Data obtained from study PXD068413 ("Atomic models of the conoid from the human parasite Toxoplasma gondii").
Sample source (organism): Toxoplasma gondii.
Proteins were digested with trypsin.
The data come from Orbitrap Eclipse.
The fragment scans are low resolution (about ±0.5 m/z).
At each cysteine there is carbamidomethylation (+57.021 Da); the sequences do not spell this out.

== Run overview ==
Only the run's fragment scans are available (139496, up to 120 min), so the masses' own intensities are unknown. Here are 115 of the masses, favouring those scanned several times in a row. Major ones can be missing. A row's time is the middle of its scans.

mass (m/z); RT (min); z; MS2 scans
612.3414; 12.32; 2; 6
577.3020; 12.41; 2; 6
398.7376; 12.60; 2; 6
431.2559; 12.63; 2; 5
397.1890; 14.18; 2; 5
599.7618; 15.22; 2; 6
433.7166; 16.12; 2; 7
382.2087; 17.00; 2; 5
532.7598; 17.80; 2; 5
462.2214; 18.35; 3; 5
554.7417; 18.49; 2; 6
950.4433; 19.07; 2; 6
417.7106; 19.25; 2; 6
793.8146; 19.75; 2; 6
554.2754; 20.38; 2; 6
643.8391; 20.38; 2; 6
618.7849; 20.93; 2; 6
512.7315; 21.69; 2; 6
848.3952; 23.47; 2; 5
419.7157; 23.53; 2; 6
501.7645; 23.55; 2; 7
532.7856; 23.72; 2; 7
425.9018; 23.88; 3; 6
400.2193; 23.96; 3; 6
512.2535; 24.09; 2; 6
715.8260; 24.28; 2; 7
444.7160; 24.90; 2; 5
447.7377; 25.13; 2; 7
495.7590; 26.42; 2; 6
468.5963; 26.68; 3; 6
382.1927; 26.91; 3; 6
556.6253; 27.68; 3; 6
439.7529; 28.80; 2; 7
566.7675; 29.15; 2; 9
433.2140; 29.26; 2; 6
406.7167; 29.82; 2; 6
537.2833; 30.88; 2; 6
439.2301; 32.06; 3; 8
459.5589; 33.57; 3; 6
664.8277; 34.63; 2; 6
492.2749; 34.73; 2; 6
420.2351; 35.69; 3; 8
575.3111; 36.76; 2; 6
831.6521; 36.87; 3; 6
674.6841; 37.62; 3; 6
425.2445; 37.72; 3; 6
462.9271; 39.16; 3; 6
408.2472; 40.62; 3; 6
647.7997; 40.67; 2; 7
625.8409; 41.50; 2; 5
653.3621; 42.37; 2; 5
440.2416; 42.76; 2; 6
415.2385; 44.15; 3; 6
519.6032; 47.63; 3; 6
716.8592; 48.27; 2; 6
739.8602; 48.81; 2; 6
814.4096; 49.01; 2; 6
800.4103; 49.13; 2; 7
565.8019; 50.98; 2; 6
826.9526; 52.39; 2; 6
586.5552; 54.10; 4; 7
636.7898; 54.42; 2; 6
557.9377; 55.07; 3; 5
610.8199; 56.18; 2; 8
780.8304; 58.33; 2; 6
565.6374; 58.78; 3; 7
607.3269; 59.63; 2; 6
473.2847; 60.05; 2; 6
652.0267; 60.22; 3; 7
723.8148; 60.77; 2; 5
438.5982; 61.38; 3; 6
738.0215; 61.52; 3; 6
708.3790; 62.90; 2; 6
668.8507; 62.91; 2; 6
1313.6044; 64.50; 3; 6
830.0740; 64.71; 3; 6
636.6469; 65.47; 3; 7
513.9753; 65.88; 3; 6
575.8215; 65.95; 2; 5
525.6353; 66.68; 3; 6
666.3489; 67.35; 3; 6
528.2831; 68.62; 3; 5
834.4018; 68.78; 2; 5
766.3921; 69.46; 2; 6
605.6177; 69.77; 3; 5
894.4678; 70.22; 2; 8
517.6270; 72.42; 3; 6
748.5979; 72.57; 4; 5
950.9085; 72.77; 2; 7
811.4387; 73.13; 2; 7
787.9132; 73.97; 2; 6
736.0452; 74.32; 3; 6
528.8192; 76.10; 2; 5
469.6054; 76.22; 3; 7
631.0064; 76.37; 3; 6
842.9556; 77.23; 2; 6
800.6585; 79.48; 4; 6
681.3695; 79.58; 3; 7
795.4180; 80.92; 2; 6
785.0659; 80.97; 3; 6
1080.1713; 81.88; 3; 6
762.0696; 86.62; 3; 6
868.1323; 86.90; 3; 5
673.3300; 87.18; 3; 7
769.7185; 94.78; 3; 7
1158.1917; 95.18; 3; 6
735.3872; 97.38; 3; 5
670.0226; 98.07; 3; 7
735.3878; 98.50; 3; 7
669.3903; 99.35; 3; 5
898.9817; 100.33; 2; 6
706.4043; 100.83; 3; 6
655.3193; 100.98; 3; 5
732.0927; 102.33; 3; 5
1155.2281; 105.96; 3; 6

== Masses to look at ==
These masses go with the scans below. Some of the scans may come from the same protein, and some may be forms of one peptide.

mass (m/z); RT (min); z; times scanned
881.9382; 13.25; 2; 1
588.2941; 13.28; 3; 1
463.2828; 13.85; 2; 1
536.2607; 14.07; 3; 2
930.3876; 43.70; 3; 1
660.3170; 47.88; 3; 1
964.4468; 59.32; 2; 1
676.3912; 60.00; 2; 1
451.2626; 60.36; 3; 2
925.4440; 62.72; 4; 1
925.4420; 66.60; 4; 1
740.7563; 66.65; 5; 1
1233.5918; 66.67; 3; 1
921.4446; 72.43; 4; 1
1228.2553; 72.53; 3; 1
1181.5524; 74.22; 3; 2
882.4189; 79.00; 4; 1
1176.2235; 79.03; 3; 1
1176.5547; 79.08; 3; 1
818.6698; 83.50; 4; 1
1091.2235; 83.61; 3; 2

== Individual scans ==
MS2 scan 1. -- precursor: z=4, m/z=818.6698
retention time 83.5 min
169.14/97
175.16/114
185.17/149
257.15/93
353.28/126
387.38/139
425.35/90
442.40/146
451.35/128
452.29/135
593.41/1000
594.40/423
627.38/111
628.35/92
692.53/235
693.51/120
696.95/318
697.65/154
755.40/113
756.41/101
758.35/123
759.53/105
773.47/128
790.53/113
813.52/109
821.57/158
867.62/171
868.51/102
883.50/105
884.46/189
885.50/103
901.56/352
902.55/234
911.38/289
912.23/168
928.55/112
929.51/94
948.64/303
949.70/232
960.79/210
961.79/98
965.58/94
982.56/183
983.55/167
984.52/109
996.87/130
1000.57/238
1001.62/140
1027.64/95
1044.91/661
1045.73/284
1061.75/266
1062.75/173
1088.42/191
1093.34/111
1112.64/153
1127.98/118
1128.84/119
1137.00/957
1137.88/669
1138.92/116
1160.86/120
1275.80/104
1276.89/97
Peak assignments:
175.16 → y1
425.35 → y3
593.41 → y5
594.40 → y5 13C
627.38 → b7-H2O
692.53 → y6
693.51 → y6 13C
696.95 → y19+++
755.40 → b8-H2O
773.47 → b8
813.52 → b17++
867.62 → y15++
883.50 → b9-H2O
884.46 → b9-NH3
885.50 → b9-NH3 13C
901.56 → b9
902.55 → b9 13C
911.38 → y16++
948.64 → y8
949.70 → y8 13C
960.79 → y17++
982.56 → b10-H2O
1000.57 → b10
1001.62 → b10 13C
1044.91 → y19++
1061.75 → y9
1062.75 → y9 13C
1088.42 → y20++
1137.00 → y21++
1160.86 → y10
1275.80 → y11
1276.89 → y11 13C
Candidates, best first: {"AGTTANEQQVPSPAVSSEELDVLQQVPAHLR": "near certain, 99%"}

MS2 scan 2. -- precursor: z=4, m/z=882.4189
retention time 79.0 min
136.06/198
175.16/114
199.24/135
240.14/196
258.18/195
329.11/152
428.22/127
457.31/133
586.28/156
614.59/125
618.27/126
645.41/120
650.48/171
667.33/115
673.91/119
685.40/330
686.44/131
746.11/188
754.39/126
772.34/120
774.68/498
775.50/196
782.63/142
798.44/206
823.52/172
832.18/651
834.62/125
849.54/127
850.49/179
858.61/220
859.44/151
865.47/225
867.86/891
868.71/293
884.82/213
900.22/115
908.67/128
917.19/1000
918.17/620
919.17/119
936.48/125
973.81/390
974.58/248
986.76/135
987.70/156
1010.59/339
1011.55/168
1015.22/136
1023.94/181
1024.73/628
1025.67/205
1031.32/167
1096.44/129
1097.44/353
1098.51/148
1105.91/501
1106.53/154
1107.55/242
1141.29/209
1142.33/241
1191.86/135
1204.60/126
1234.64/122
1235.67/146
Peak assignments:
136.06 → imm. Y
175.16 → y1
240.14 → b3-H2O
258.18 → b3
329.11 → b4
457.31 → b5
586.28 → b6
667.33 → b7-H2O
685.40 → b7
686.44 → b7 13C
746.11 → y14++
754.39 → b8-H2O
772.34 → b8
774.68 → y15++
832.18 → y16++
867.86 → y17++
917.19 → y18++
973.81 → y19++
1010.59 → y9
1011.55 → y9 13C
1023.94 → y20++
1097.44 → y10
1098.51 → y10 13C
1105.91 → y21++
1141.29 → y22++
1191.86 → y23++
1234.64 → y11
Candidates, best first: {"GTVAQEVSSSGAATAYTLVADGGAQHSPQSMASFSR": "near certain, 99%"}

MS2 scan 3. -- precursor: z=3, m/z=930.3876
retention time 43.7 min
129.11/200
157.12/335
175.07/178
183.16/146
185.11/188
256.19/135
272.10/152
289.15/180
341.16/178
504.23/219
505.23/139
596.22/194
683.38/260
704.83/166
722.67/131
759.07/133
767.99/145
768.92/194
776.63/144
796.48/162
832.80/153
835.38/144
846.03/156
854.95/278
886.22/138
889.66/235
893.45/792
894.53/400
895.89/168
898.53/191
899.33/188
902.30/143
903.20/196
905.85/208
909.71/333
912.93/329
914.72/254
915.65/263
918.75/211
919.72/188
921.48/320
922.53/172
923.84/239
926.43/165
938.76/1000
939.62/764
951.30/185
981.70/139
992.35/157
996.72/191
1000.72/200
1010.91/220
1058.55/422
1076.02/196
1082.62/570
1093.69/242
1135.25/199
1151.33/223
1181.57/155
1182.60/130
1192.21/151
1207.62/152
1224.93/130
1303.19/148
Peak assignments:
129.11 → y1-H2O
157.12 → a2
185.11 → b2
272.10 → b3
596.22 → y4
683.38 → y5
796.48 → y6
835.38 → y13++
889.66 → b9
893.45 → y7
894.53 → y7 13C
915.65 → y14++
951.30 → y15++
1000.72 → y16++
1093.69 → y18++
1181.57 → y9
1182.60 → y9 13C
1207.62 → b12
1303.19 → y22++
Candidates, best first: {"SPSANM[Oxidation]ADVACSSWQCKPLSCCEK": "near certain, 99%"}

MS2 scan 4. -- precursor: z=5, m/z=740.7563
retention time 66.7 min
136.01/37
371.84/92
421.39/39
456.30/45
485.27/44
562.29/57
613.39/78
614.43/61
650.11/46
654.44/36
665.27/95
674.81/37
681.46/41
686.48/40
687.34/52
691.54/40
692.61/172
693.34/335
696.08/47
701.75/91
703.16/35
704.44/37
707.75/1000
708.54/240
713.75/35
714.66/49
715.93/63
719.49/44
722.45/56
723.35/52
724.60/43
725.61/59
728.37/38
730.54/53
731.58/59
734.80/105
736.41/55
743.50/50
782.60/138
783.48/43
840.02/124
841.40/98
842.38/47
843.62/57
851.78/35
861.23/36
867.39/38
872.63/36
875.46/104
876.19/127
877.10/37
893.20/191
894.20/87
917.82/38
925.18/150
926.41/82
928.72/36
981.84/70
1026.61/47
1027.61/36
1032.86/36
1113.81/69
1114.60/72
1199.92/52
Peak assignments:
136.01 → imm. Y
371.84 → b7++
421.39 → b8++
485.27 → b5
613.39 → b6
701.75 → b15++
782.60 → y15++
840.02 → y16++
841.40 → b8
842.38 → b8 13C
875.46 → y17++
925.18 → y18++
928.72 → b9
1026.61 → y9
1027.61 → y9 13C
Candidates, best first: {"RGTVAQEVSSSGAATAYTLVADGGAQHSPQSM[Oxidation]ASFSR selected as M+1": "very likely, 90%"}

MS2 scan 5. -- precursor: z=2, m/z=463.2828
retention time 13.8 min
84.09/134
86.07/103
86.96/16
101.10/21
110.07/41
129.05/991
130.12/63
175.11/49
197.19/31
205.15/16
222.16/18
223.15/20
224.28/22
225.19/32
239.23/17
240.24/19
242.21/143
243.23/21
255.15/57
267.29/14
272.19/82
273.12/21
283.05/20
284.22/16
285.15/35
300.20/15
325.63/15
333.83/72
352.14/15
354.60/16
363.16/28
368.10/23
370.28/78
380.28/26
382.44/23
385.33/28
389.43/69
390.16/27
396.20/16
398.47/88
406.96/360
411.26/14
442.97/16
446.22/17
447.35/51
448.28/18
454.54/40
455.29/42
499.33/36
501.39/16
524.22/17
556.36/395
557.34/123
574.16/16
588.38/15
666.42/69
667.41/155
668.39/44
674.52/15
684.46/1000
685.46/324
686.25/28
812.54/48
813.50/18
Peak assignments:
175.11 → y1
224.28 → b2-H2O
225.19 → b2-NH3
242.21 → b2
255.15 → y2-NH3
272.19 → y2
370.28 → b3
385.33 → y3
406.96 → y7++
499.33 → y4
556.36 → y5
557.34 → y5 13C
666.42 → y6-H2O
667.41 → y6-NH3
668.39 → y6-NH3 13C
684.46 → y6
685.46 → y6 13C
812.54 → y7
813.50 → y7 13C
Candidates, best first: {"LKQGNLPR": "near certain, 99%"}

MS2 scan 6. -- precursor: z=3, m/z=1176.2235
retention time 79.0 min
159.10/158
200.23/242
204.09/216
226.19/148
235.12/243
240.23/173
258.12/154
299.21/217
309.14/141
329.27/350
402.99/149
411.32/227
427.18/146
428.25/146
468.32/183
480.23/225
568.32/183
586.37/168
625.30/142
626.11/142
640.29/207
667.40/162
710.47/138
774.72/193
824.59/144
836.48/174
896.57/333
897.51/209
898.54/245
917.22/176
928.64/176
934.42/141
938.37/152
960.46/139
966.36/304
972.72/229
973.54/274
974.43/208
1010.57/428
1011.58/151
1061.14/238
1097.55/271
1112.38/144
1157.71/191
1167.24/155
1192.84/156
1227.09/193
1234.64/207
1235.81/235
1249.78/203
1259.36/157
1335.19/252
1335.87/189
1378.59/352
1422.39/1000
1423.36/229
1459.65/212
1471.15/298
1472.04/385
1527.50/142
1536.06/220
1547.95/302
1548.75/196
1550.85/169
The same neutral mass as scan 2, at another charge and at about the same time. Recurring here: that scan's b4, b6, y9, y10, y11, y15++, y18++ and y19++.
Peak assignments:
159.10 → b2
240.23 → b3-H2O
258.12 → b3
329.27 → b4
568.32 → b6-H2O
586.37 → b6
667.40 → b7-H2O
774.72 → y15++
917.22 → y18++
973.54 → y19++
1010.57 → y9
1011.58 → y9 13C
1097.55 → y10
1227.09 → y24++
1234.64 → y11
1259.36 → b27++
1378.59 → y28++
1471.15 → y30++
1536.06 → y31++
1547.95 → y15
1548.75 → y15 13C
1550.85 → b33-H2O++
Candidates, best first: {"GTVAQEVSSSGAATAYTLVADGGAQHSPQSMASFSR": "very likely, 90%"}

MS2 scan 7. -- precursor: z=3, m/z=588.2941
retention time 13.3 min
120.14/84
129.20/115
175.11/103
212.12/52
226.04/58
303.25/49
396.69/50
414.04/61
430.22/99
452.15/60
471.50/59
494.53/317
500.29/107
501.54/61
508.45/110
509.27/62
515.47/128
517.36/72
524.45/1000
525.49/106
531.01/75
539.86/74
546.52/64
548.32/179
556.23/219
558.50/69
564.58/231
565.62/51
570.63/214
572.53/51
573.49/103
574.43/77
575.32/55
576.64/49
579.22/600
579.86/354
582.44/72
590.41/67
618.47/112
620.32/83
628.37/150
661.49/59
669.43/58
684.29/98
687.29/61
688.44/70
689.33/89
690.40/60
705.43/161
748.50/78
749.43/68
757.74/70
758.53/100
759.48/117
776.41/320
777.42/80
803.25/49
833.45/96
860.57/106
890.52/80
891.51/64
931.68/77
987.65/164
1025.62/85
Peak assignments:
129.20 → a1
175.11 → y1
430.22 → y4 or b4
494.53 → y11++ or b11++
500.29 → y5-NH3
517.36 → y5
564.58 → b13-H2O++ or y13-H2O++
573.49 → y13++ or b13++
582.44 → p-H2O+++
590.41 → a6
618.47 → y6 or b6
687.29 → y7-H2O
688.44 → y7-NH3
689.33 → b7
705.43 → y7
758.53 → b8-H2O or y8-H2O
776.41 → y8 or b8
833.45 → y9
890.52 → y10
987.65 → y11 or b11
Candidates, best first: {"RVSSTSASPGGASTSSPAR": "near certain, 99%"}

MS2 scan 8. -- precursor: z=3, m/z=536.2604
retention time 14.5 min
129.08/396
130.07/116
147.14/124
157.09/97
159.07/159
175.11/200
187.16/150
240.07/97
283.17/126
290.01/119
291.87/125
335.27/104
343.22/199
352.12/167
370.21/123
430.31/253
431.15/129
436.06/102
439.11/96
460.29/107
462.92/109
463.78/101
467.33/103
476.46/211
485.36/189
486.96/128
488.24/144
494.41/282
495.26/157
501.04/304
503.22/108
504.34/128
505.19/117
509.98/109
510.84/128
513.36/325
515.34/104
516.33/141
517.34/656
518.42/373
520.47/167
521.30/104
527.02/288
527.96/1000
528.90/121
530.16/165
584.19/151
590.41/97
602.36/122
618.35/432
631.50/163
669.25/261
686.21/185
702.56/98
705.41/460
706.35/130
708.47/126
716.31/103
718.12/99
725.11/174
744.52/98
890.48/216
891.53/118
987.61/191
Against scan 7, this peptide measures about 156.10 Da lighter. The peaks in common include that scan's y1, y5, y7 and y10.
Peak assignments:
159.07 → a2
175.11 → y1
187.16 → b2
343.22 → y3
430.31 → y4
494.41 → y11++
515.34 → b6-H2O
517.34 → y5
602.36 → b7-H2O
618.35 → y6
705.41 → y7
706.35 → y7 13C
890.48 → y10
891.53 → y10 13C
987.61 → y11
Candidates, best first: {"VSSTSASPGGASTSSPAR": "near certain, 99%"}

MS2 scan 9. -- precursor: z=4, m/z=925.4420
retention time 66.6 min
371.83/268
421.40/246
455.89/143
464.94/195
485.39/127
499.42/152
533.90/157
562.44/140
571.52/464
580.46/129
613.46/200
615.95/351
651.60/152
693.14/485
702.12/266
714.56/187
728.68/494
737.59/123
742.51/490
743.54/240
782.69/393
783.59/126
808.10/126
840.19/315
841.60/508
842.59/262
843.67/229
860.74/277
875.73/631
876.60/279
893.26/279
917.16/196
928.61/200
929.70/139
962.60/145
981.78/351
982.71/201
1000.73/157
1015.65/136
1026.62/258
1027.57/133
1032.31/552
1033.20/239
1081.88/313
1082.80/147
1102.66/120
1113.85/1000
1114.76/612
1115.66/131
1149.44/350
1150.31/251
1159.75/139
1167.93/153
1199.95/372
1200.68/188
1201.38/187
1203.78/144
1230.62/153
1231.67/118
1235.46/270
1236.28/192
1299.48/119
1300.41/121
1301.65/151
Peak assignments:
371.83 → b7++
421.40 → b8++
464.94 → b9++
485.39 → b5
580.46 → b12++
613.46 → b6
615.95 → b13++
651.60 → b14++
702.12 → b15++
714.56 → y6
737.59 → b16++
742.51 → b7
743.54 → b7 13C
782.69 → y15++
840.19 → y16++
841.60 → b8
842.59 → b8 13C
860.74 → b18-H2O++ or y26-H2O+++
875.73 → y17++
928.61 → b9
981.78 → y19++
1015.65 → b10
1026.62 → y9
1027.57 → y9 13C
1032.31 → y20++
1102.66 → b11
1113.85 → y21++ or y10
1149.44 → y22++
1159.75 → b12
1199.95 → y23++
1230.62 → b13
1231.67 → b13 13C
1235.46 → y24++
1299.48 → y26++
1301.65 → b14
Candidates, best first: {"RGTVAQEVSSSGAATAYTLVADGGAQHSPQSM[Oxidation]ASFSR": "near certain, 99%"}

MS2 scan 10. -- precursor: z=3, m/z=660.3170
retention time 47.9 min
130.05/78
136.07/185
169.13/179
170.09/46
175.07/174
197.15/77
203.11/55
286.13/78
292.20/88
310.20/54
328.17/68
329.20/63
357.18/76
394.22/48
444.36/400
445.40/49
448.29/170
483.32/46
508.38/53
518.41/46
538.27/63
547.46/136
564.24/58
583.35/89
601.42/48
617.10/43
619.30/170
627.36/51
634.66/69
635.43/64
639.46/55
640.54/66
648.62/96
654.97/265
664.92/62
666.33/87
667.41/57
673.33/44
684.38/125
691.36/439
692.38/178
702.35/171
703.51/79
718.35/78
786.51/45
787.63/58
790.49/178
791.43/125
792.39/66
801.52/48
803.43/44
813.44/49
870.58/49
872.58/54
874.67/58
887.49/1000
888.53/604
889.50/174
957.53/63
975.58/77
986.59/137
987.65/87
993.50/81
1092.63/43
Peak assignments:
136.07 → imm. Y
175.07 → y1 or a2
203.11 → b2
286.13 → b3-H2O
357.18 → b4-H2O
444.36 → y9++
448.29 → y4
639.46 → y12++
684.38 → b7-H2O
691.36 → y7
692.38 → y7 13C
702.35 → b7
703.51 → b7 13C
790.49 → y8
887.49 → y9
888.53 → y9 13C
986.59 → y10
987.65 → y10 13C
993.50 → b9
1092.63 → b10
Candidates, best first: {"TTTAPTEYQVPVGADASDR": "near certain, 99%"}

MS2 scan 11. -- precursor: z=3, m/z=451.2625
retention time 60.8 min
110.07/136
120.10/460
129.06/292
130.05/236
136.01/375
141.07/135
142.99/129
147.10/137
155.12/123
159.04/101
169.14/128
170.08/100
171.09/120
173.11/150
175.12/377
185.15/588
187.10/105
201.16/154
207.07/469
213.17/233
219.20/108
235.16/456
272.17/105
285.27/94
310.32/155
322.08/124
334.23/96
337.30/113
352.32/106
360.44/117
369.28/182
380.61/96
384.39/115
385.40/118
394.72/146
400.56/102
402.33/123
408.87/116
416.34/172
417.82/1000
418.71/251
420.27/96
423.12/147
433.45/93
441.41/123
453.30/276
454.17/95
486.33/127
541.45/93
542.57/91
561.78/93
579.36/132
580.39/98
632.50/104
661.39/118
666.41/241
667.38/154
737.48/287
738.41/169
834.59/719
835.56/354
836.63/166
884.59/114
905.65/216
Peak assignments:
120.10 → imm. F
136.01 → imm. Y
175.12 → y1
185.15 → a2
213.17 → b2
285.27 → y2-H2O
369.28 → y6++
416.34 → y3
417.82 → y7++
453.30 → y8++
579.36 → y4
666.41 → y5
737.48 → y6
738.41 → y6 13C
834.59 → y7
835.56 → y7 13C
905.65 → y8
Candidates, best first: {"VISFAPASYLKR": "near certain, 99%"}

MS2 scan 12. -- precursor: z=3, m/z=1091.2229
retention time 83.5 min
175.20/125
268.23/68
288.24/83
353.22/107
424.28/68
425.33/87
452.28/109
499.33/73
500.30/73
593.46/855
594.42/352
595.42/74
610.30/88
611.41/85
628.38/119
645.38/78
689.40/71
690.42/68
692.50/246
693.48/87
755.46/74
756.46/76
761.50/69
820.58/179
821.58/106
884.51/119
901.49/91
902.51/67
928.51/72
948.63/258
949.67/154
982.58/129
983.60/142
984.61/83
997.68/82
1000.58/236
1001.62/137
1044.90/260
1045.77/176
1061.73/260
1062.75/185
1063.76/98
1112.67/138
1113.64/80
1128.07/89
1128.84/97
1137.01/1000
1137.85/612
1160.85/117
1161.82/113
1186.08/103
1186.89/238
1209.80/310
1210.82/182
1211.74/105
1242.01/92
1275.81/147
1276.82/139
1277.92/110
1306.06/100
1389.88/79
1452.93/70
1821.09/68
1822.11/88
The same neutral mass as scan 1, in a different charge state and at about the same time. The peaks in common include that scan's y5, y6, y8, y9, y10, y11, y19++ and y21++.
Peak assignments:
175.20 → y1
288.24 → y2
425.33 → y3
499.33 → b6-NH3
593.46 → y5
594.42 → y5 13C
628.38 → b7-NH3
645.38 → b7
692.50 → y6
693.48 → y6 13C
755.46 → b8-H2O
756.46 → b8-NH3
820.58 → y7
821.58 → y7 13C
884.51 → b9-NH3
901.49 → b9
902.51 → b9 13C
948.63 → y8
949.67 → y8 13C
982.58 → b10-H2O
983.60 → b10-NH3
984.61 → b10-NH3 13C
1000.58 → b10
1001.62 → b10 13C
1044.90 → y19++
1061.73 → y9
1062.75 → y9 13C
1137.01 → y21++
1160.85 → y10
1186.08 → y22++
1275.81 → y11
1276.82 → y11 13C
1821.09 → y16
1822.11 → y16 13C
Candidates, best first: {"AGTTANEQQVPSPAVSSEELDVLQQVPAHLR": "near certain, 99%"}

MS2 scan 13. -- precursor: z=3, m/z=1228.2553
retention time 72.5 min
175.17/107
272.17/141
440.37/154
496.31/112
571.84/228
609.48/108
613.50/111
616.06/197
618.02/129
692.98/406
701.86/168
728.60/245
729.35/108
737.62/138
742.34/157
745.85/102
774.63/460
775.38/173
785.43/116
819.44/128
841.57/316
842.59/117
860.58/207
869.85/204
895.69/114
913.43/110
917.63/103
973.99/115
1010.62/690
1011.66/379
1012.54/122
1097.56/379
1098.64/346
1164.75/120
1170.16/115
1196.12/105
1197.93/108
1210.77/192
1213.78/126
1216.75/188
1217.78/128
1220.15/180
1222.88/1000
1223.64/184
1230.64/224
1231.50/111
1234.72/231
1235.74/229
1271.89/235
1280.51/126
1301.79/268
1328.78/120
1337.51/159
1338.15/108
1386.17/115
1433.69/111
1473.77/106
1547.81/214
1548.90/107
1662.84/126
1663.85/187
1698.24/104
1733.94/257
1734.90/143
Against scan 9, this peptide measures about 15.99 Da lighter. The peaks in common include scan 9's b6, b8, b13, b13++ and b14. Moved by the same mass, divided by the ion's charge: scan 9's y9 to 1010.62, y15++ to 774.63.
Peak assignments:
175.17 → y1
496.31 → y4
613.50 → b6
616.06 → b13++
618.02 → y11++
692.98 → b15-H2O++
737.62 → b16++ or y21+++
774.63 → y15++
785.43 → y7
841.57 → b8
842.59 → b8 13C
860.58 → b18-H2O++
869.85 → b18++
913.43 → y8 or y28-H2O+++
1010.62 → y9
1011.66 → y9 13C
1097.56 → y10
1213.78 → b13-NH3
1230.64 → b13
1231.50 → b13 13C
1234.72 → y11
1301.79 → b14
1337.51 → b28++
1386.17 → b29++
1433.69 → y13
1473.77 → b16 or y14-NH3
1547.81 → y15
1548.90 → y15 13C
1662.84 → y16
1733.94 → y17
1734.90 → y17 13C
Candidates, best first: {"RGTVAQEVSSSGAATAYTLVADGGAQHSPQSMASFSR": "near certain, 99%"}

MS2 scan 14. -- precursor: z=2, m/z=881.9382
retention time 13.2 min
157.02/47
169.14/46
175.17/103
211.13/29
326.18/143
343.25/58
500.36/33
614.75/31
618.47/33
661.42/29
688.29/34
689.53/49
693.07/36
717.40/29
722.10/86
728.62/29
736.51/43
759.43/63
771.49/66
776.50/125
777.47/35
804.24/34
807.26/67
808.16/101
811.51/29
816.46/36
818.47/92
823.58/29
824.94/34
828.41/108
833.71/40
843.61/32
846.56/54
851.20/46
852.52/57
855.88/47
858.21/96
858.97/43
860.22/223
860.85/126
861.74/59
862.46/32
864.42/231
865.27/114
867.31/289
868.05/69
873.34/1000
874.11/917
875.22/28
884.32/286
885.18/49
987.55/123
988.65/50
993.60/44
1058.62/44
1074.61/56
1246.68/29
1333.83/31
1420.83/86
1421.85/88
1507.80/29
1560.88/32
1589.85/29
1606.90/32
Peak assignments:
175.17 → y1
326.18 → b3-NH3 or y3-NH3
500.36 → y5-NH3
661.42 → a7
688.29 → y7-NH3
689.53 → b7
776.50 → y8 or b8
816.46 → y9-NH3
873.34 → p-H2O++
987.55 → y11 or b11
1058.62 → b12
1074.61 → y12
1246.68 → b14
1420.83 → y16 or b16
1507.80 → y17
1560.88 → a18
1589.85 → y18-NH3
1606.90 → y18
Candidates, best first: {"RVSSTSASPGGASTSSPAR": "near certain, 99%"}

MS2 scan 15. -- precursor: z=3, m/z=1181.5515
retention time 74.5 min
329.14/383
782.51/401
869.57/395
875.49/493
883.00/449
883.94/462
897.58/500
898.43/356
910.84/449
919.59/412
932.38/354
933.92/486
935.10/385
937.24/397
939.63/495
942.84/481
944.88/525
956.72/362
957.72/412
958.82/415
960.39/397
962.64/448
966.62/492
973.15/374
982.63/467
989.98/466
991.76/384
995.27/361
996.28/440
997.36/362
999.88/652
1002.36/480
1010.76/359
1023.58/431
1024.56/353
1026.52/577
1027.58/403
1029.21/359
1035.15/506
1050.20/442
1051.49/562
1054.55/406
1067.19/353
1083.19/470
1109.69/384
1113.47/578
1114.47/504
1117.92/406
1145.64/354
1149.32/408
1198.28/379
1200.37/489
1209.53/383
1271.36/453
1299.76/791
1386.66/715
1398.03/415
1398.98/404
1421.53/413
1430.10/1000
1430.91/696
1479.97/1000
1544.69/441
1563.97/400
Against scan 6, this peptide measures about 15.98 Da heavier. The peaks in common include scan 6's b4. Shifted by that mass: scan 6's y9 to 1026.52, y10 to 1113.47.
Peak assignments:
329.14 → b4
897.58 → b19++
1026.52 → y9
1027.58 → y9 13C
1083.19 → b24++
1113.47 → y10
1114.47 → y10 13C
1145.64 → b13
1149.32 → y22++
1430.10 → y29++
Candidates, best first: {"GTVAQEVSSSGAATAYTLVADGGAQHSPQSM[Oxidation]ASFSR": "toss-up, 60%"}

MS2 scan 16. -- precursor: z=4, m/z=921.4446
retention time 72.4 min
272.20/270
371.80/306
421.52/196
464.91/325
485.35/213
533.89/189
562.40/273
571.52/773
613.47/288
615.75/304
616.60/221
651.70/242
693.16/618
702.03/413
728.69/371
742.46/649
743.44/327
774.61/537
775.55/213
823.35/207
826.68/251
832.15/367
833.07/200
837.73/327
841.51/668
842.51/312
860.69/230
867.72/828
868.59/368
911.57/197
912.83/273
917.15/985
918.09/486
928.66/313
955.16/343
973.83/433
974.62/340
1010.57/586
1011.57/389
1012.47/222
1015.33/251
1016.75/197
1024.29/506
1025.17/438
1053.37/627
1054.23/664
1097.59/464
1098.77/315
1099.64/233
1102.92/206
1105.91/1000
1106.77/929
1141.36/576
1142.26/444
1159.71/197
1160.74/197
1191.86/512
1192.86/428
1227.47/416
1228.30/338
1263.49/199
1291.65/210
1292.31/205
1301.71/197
The same neutral mass as scan 13, at another charge and at about the same time. Recurring here: scan 13's b6, b8, b14, y9 and y10.
Peak assignments:
371.80 → b7++
421.52 → b8++
464.91 → b9++
485.35 → b5
613.47 → b6
651.70 → b14++
702.03 → b15++
742.46 → b7
743.44 → b7 13C
832.15 → y16++
841.51 → b8
842.51 → b8 13C
860.69 → b18-H2O++
911.57 → b9-NH3
928.66 → b9
973.83 → y19++
1010.57 → y9
1011.57 → y9 13C
1015.33 → y20-H2O++ or b10
1024.29 → y20++
1097.59 → y10
1098.77 → y10 13C
1105.91 → y21++
1141.36 → y22++
1159.71 → b12
1191.86 → y23++
1227.47 → y24++
1301.71 → b14
Candidates, best first: {"RGTVAQEVSSSGAATAYTLVADGGAQHSPQSMASFSR": "near certain, 99%"}

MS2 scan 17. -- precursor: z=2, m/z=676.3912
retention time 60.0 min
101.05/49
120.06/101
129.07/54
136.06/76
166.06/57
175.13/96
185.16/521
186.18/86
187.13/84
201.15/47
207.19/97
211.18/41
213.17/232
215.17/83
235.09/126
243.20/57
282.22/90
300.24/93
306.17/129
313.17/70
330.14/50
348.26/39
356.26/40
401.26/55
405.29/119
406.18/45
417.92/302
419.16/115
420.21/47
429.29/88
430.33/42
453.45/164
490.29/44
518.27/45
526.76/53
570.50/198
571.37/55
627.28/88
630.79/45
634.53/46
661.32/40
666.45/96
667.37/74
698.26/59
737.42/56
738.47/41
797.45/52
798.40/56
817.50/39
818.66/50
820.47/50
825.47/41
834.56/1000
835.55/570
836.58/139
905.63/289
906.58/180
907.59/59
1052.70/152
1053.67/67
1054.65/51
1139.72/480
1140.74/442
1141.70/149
The same neutral mass as scan 11, in a different charge state. The peaks in common include scan 11's b2, y1, y5, y6, y7, y7++, y8 and y8++.
Peak assignments:
120.06 → imm. F
136.06 → imm. Y
175.13 → y1
185.16 → a2
213.17 → b2
282.22 → b3-H2O
300.24 → b3
417.92 → y7++
429.29 → b4-H2O
453.45 → y8++
490.29 → a5
518.27 → b5
570.50 → y10++
666.45 → y5
737.42 → y6
817.50 → y7-NH3
834.56 → y7
835.55 → y7 13C
905.63 → y8
906.58 → y8 13C
1052.70 → y9
1053.67 → y9 13C
1139.72 → y10
Candidates, best first: {"VISFAPASYLKR": "near certain, 99%"}

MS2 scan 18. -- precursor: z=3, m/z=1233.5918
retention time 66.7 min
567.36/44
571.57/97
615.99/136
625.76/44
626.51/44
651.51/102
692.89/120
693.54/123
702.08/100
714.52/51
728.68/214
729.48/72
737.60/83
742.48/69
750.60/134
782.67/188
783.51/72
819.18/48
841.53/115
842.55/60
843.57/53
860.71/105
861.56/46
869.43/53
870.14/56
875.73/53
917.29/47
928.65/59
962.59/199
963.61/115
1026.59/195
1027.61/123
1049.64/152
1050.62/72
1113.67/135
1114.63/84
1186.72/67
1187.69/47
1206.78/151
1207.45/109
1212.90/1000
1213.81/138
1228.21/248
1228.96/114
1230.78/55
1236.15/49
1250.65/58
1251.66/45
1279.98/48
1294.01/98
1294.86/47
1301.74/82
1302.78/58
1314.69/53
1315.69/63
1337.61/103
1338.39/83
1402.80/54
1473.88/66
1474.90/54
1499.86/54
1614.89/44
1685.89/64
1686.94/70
The same neutral mass as scan 9, in a different charge state and at about the same time. The peaks in common include scan 9's b13, b13++, b14, b14++, b15++, b16++, y9 and y15++.
Peak assignments:
567.36 → y5
615.99 → b13++
651.51 → b14++
702.08 → b15++
737.60 → b16++
742.48 → b7
782.67 → y15++
819.18 → b17++
841.53 → b8
842.55 → b8 13C
860.71 → b18-H2O++ or y26-H2O+++
869.43 → b18++
928.65 → b9
1026.59 → y9
1027.61 → y9 13C
1113.67 → y10 or y21++
1212.90 → b13-H2O
1213.81 → b13-H2O 13C
1230.78 → b13
1250.65 → y11
1251.66 → y11 13C
1294.01 → b27++
1301.74 → b14
1302.78 → b14 13C
1337.61 → b28++
1402.80 → b15
1473.88 → b16
1474.90 → b16 13C
Candidates, best first: {"RGTVAQEVSSSGAATAYTLVADGGAQHSPQSM[Oxidation]ASFSR": "very likely, 90%"}

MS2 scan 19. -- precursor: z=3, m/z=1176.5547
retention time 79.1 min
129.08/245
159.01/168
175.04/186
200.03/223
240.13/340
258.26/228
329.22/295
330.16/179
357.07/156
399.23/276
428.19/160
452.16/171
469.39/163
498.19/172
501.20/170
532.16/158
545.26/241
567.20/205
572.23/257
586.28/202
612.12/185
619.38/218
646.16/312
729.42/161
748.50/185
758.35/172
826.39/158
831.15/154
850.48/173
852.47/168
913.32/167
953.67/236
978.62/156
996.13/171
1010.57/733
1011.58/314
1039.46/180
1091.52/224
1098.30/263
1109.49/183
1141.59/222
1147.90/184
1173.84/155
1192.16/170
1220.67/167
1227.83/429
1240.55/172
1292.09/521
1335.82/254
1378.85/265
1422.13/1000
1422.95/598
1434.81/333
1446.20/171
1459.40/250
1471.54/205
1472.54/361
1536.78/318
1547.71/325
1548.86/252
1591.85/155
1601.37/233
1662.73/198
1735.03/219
Peak assignments:
159.01 → b2
175.04 → y1
240.13 → b3-H2O
258.26 → b3
329.22 → b4
567.20 → y5
586.28 → b6
612.12 → y18+++
913.32 → y8
1010.57 → y9
1011.58 → y9 13C
1141.59 → y22++
1147.90 → b25++
1192.16 → y23++
1227.83 → y24++
1292.09 → y26++
1378.85 → y28++
1422.13 → y29++
1434.81 → y13
1735.03 → y17
Candidates, best first: {"GTVAQEVSSSGAATAYTLVADGGAQ[Deamidated]HSPQSMASFSR": "long shot, 35%", "GTVAQEVSSSGAATAYTLVADGGAQHSPQ[Deamidated]SMASFSR": "long shot, 25%"}

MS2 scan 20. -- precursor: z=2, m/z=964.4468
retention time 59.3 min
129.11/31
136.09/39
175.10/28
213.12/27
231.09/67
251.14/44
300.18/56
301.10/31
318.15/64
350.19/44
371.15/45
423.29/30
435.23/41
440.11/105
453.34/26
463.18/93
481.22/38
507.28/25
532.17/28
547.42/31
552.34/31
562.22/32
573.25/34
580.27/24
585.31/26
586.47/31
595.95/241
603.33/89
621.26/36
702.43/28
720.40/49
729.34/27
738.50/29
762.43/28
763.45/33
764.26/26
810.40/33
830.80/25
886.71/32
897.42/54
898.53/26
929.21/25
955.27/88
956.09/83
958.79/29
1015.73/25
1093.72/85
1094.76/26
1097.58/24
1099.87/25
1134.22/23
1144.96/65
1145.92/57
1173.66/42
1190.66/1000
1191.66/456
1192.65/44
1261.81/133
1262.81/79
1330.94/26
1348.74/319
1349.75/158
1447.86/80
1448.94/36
Peak assignments:
136.09 → imm. Y
175.10 → y1
213.12 → b2-H2O
231.09 → b2
300.18 → b3-H2O
318.15 → b3
453.34 → a4
463.18 → b4-H2O
481.22 → b4
547.42 → y9++
552.34 → a5
562.22 → b5-H2O
580.27 → b5
595.95 → y10++
720.40 → b7-H2O
738.50 → b7
810.40 → y6
897.42 → y7
898.53 → y7 13C
955.27 → p-H2O++
1093.72 → y9
1094.76 → y9 13C
1173.66 → y10-NH3
1190.66 → y10
1191.66 → y10 13C
1261.81 → y11
1262.81 → y11 13C
1348.74 → y12
1349.75 → y12 13C
1447.86 → y13
1448.94 → y13 13C
Candidates, best first: {"TESYVSAPPVSSCTWTR": "near certain, 99%"}

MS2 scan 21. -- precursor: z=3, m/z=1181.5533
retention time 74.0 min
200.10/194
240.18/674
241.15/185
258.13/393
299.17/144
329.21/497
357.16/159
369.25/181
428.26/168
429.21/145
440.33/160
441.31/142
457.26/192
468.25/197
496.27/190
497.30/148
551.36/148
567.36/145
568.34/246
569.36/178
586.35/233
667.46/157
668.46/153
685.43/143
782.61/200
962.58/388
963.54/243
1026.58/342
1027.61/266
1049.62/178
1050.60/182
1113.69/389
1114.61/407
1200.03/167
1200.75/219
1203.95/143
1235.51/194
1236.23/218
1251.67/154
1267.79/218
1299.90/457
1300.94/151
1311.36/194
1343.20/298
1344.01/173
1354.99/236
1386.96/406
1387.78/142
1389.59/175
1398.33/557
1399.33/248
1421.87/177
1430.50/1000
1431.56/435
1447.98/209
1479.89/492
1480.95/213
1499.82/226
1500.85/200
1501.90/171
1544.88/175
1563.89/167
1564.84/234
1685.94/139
Relative to scan 6, the neutral mass is about 15.99 Da heavier. Shared peaks include scan 6's b3, b4 and b6. Moved by the same mass, divided by the ion's charge: scan 6's y9 to 1026.58, y15++ to 782.61, y24++ to 1235.51.
Peak assignments:
240.18 → b3-H2O
258.13 → b3
329.21 → b4
440.33 → b5-NH3
457.26 → b5
496.27 → y4
567.36 → y5
568.34 → b6-H2O
586.35 → b6
667.46 → b7-H2O
685.43 → b7
782.61 → y15++
1026.58 → y9
1027.61 → y9 13C
1113.69 → y10 or y21++
1200.03 → y23++
1235.51 → y24++
1563.89 → y15 or b17-H2O
1564.84 → b17-NH3
Candidates, best first: {"GTVAQEVSSSGAATAYTLVADGGAQHSPQSM[Oxidation]ASFSR": "very likely, 90%"}

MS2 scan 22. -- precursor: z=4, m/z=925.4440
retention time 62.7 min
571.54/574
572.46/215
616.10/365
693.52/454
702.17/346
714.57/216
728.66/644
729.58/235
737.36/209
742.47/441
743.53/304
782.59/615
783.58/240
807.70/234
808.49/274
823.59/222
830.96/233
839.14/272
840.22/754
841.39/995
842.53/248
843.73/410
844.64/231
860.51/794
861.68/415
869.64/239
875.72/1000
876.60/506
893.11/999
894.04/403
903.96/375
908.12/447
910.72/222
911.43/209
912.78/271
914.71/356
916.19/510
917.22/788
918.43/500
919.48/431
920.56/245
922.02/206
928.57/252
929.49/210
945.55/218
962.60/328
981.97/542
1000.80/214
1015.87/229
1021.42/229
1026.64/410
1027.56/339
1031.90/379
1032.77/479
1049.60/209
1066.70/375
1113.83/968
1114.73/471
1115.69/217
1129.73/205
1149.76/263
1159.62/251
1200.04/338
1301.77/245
Same neutral mass as scan 18, in a different charge state, but 4 min earlier. The peaks in common include that scan's b7, b9, b13++, b14, b15++, b18++ and y9.
Peak assignments:
616.10 → b13++
702.17 → b15++
714.57 → y6
742.47 → b7
823.59 → b8-H2O
869.64 → b18++
911.43 → y8-H2O or b9-NH3
928.57 → b9
1026.64 → y9
1027.56 → y9 13C
1031.90 → y20++
1113.83 → y21++ or y10
1159.62 → b12
1200.04 → y23++
1301.77 → b14
Candidates, best first: {"RGTVAQEVSSSGAATAYTLVADGGAQHSPQSM[Oxidation]ASFSR": "near certain, 99%"}

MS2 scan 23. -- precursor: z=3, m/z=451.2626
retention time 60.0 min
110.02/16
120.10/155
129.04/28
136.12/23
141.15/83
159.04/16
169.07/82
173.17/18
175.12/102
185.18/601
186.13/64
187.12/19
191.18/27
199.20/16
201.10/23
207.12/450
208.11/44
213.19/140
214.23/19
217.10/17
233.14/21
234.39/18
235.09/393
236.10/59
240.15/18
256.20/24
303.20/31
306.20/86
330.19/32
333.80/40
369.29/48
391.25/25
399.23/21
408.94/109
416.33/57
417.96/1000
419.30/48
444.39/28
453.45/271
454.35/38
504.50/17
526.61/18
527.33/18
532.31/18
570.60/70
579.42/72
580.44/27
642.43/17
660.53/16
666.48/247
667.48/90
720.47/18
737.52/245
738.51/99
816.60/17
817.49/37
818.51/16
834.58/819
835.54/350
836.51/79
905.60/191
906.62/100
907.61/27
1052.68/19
The same precursor as scan 11. The peaks in common include scan 11's y4, y5, y6, y6++, y7, y7++, y8 and y8++.
Peak assignments:
120.10 → imm. F
136.12 → imm. Y
175.12 → y1
185.18 → a2
213.19 → b2
303.20 → y2
333.80 → y5++
369.29 → y6++
408.94 → y7-H2O++
416.33 → y3
417.96 → y7++
419.30 → a4
444.39 → y8-H2O++
453.45 → y8++
570.60 → y10++
579.42 → y4
666.48 → y5
667.48 → y5 13C
737.52 → y6
738.51 → y6 13C
817.49 → y7-NH3
818.51 → y7-NH3 13C
834.58 → y7
835.54 → y7 13C
905.60 → y8
906.62 → y8 13C
1052.68 → y9
Candidates, best first: {"VISFAPASYLKR": "near certain, 99%"}

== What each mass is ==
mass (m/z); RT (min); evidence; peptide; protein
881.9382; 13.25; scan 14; RVSSTSASPGGASTSSPAR; Uncharacterized protein (A0A7J6K0H0)
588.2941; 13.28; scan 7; RVSSTSASPGGASTSSPAR; Uncharacterized protein (A0A7J6K0H0)
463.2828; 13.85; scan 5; LKQGNLPR; Uncharacterized protein (A0A7J6K0H0)
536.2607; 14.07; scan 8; VSSTSASPGGASTSSPAR; Uncharacterized protein (A0A7J6K0H0)
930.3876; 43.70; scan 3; SPSANM[Oxidation]ADVACSSWQCKPLSCCEK; Uncharacterized protein (A0A7J6K0H0)
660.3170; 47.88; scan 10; TTTAPTEYQVPVGADASDR; Uncharacterized protein (A0A7J6K0H0)
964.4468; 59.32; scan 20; TESYVSAPPVSSCTWTR; Uncharacterized protein (A0A7J6K0H0)
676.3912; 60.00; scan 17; VISFAPASYLKR; Uncharacterized protein (A0A7J6K0H0)
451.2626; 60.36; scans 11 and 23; VISFAPASYLKR; Uncharacterized protein (A0A7J6K0H0)
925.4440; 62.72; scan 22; RGTVAQEVSSSGAATAYTLVADGGAQHSPQSM[Oxidation]ASFSR; Uncharacterized protein (A0A7J6K0H0)
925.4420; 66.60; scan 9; RGTVAQEVSSSGAATAYTLVADGGAQHSPQSM[Oxidation]ASFSR; Uncharacterized protein (A0A7J6K0H0)
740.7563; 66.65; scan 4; RGTVAQEVSSSGAATAYTLVADGGAQHSPQSM[Oxidation]ASFSR selected as M+1; Uncharacterized protein (A0A7J6K0H0)
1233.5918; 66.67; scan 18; RGTVAQEVSSSGAATAYTLVADGGAQHSPQSM[Oxidation]ASFSR; Uncharacterized protein (A0A7J6K0H0)
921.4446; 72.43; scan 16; RGTVAQEVSSSGAATAYTLVADGGAQHSPQSMASFSR; Uncharacterized protein (A0A7J6K0H0)
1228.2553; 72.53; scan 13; RGTVAQEVSSSGAATAYTLVADGGAQHSPQSMASFSR; Uncharacterized protein (A0A7J6K0H0)
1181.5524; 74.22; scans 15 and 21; GTVAQEVSSSGAATAYTLVADGGAQHSPQSM[Oxidation]ASFSR; Uncharacterized protein (A0A7J6K0H0)
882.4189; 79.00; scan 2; GTVAQEVSSSGAATAYTLVADGGAQHSPQSMASFSR; Uncharacterized protein (A0A7J6K0H0)
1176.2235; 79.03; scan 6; GTVAQEVSSSGAATAYTLVADGGAQHSPQSMASFSR; Uncharacterized protein (A0A7J6K0H0)
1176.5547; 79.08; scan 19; GTVAQEVSSSGAATAYTLVADGGAQ[Deamidated]HSPQSMASFSR (only a guess); Uncharacterized protein (A0A7J6K0H0), if the peptide is right
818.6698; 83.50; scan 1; AGTTANEQQVPSPAVSSEELDVLQQVPAHLR; Uncharacterized protein (A0A7J6K0H0)
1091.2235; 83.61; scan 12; AGTTANEQQVPSPAVSSEELDVLQQVPAHLR; Uncharacterized protein (A0A7J6K0H0)

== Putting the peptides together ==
- Scans 1, 2, 3, 4, 5, 6, 7, 8, 9, 10, 11, 12, 13, 14, 16, 17, 18, 20, 21, 22 and 23: 10 peptides of Uncharacterized protein (TGRH88_045330, A0A7J6K0H0). These scans cover residues 766-773, 848-878, 883-919, 924-995 and 1014-1032 of its 1816 residues. Scans 15 and 19 may belong here too.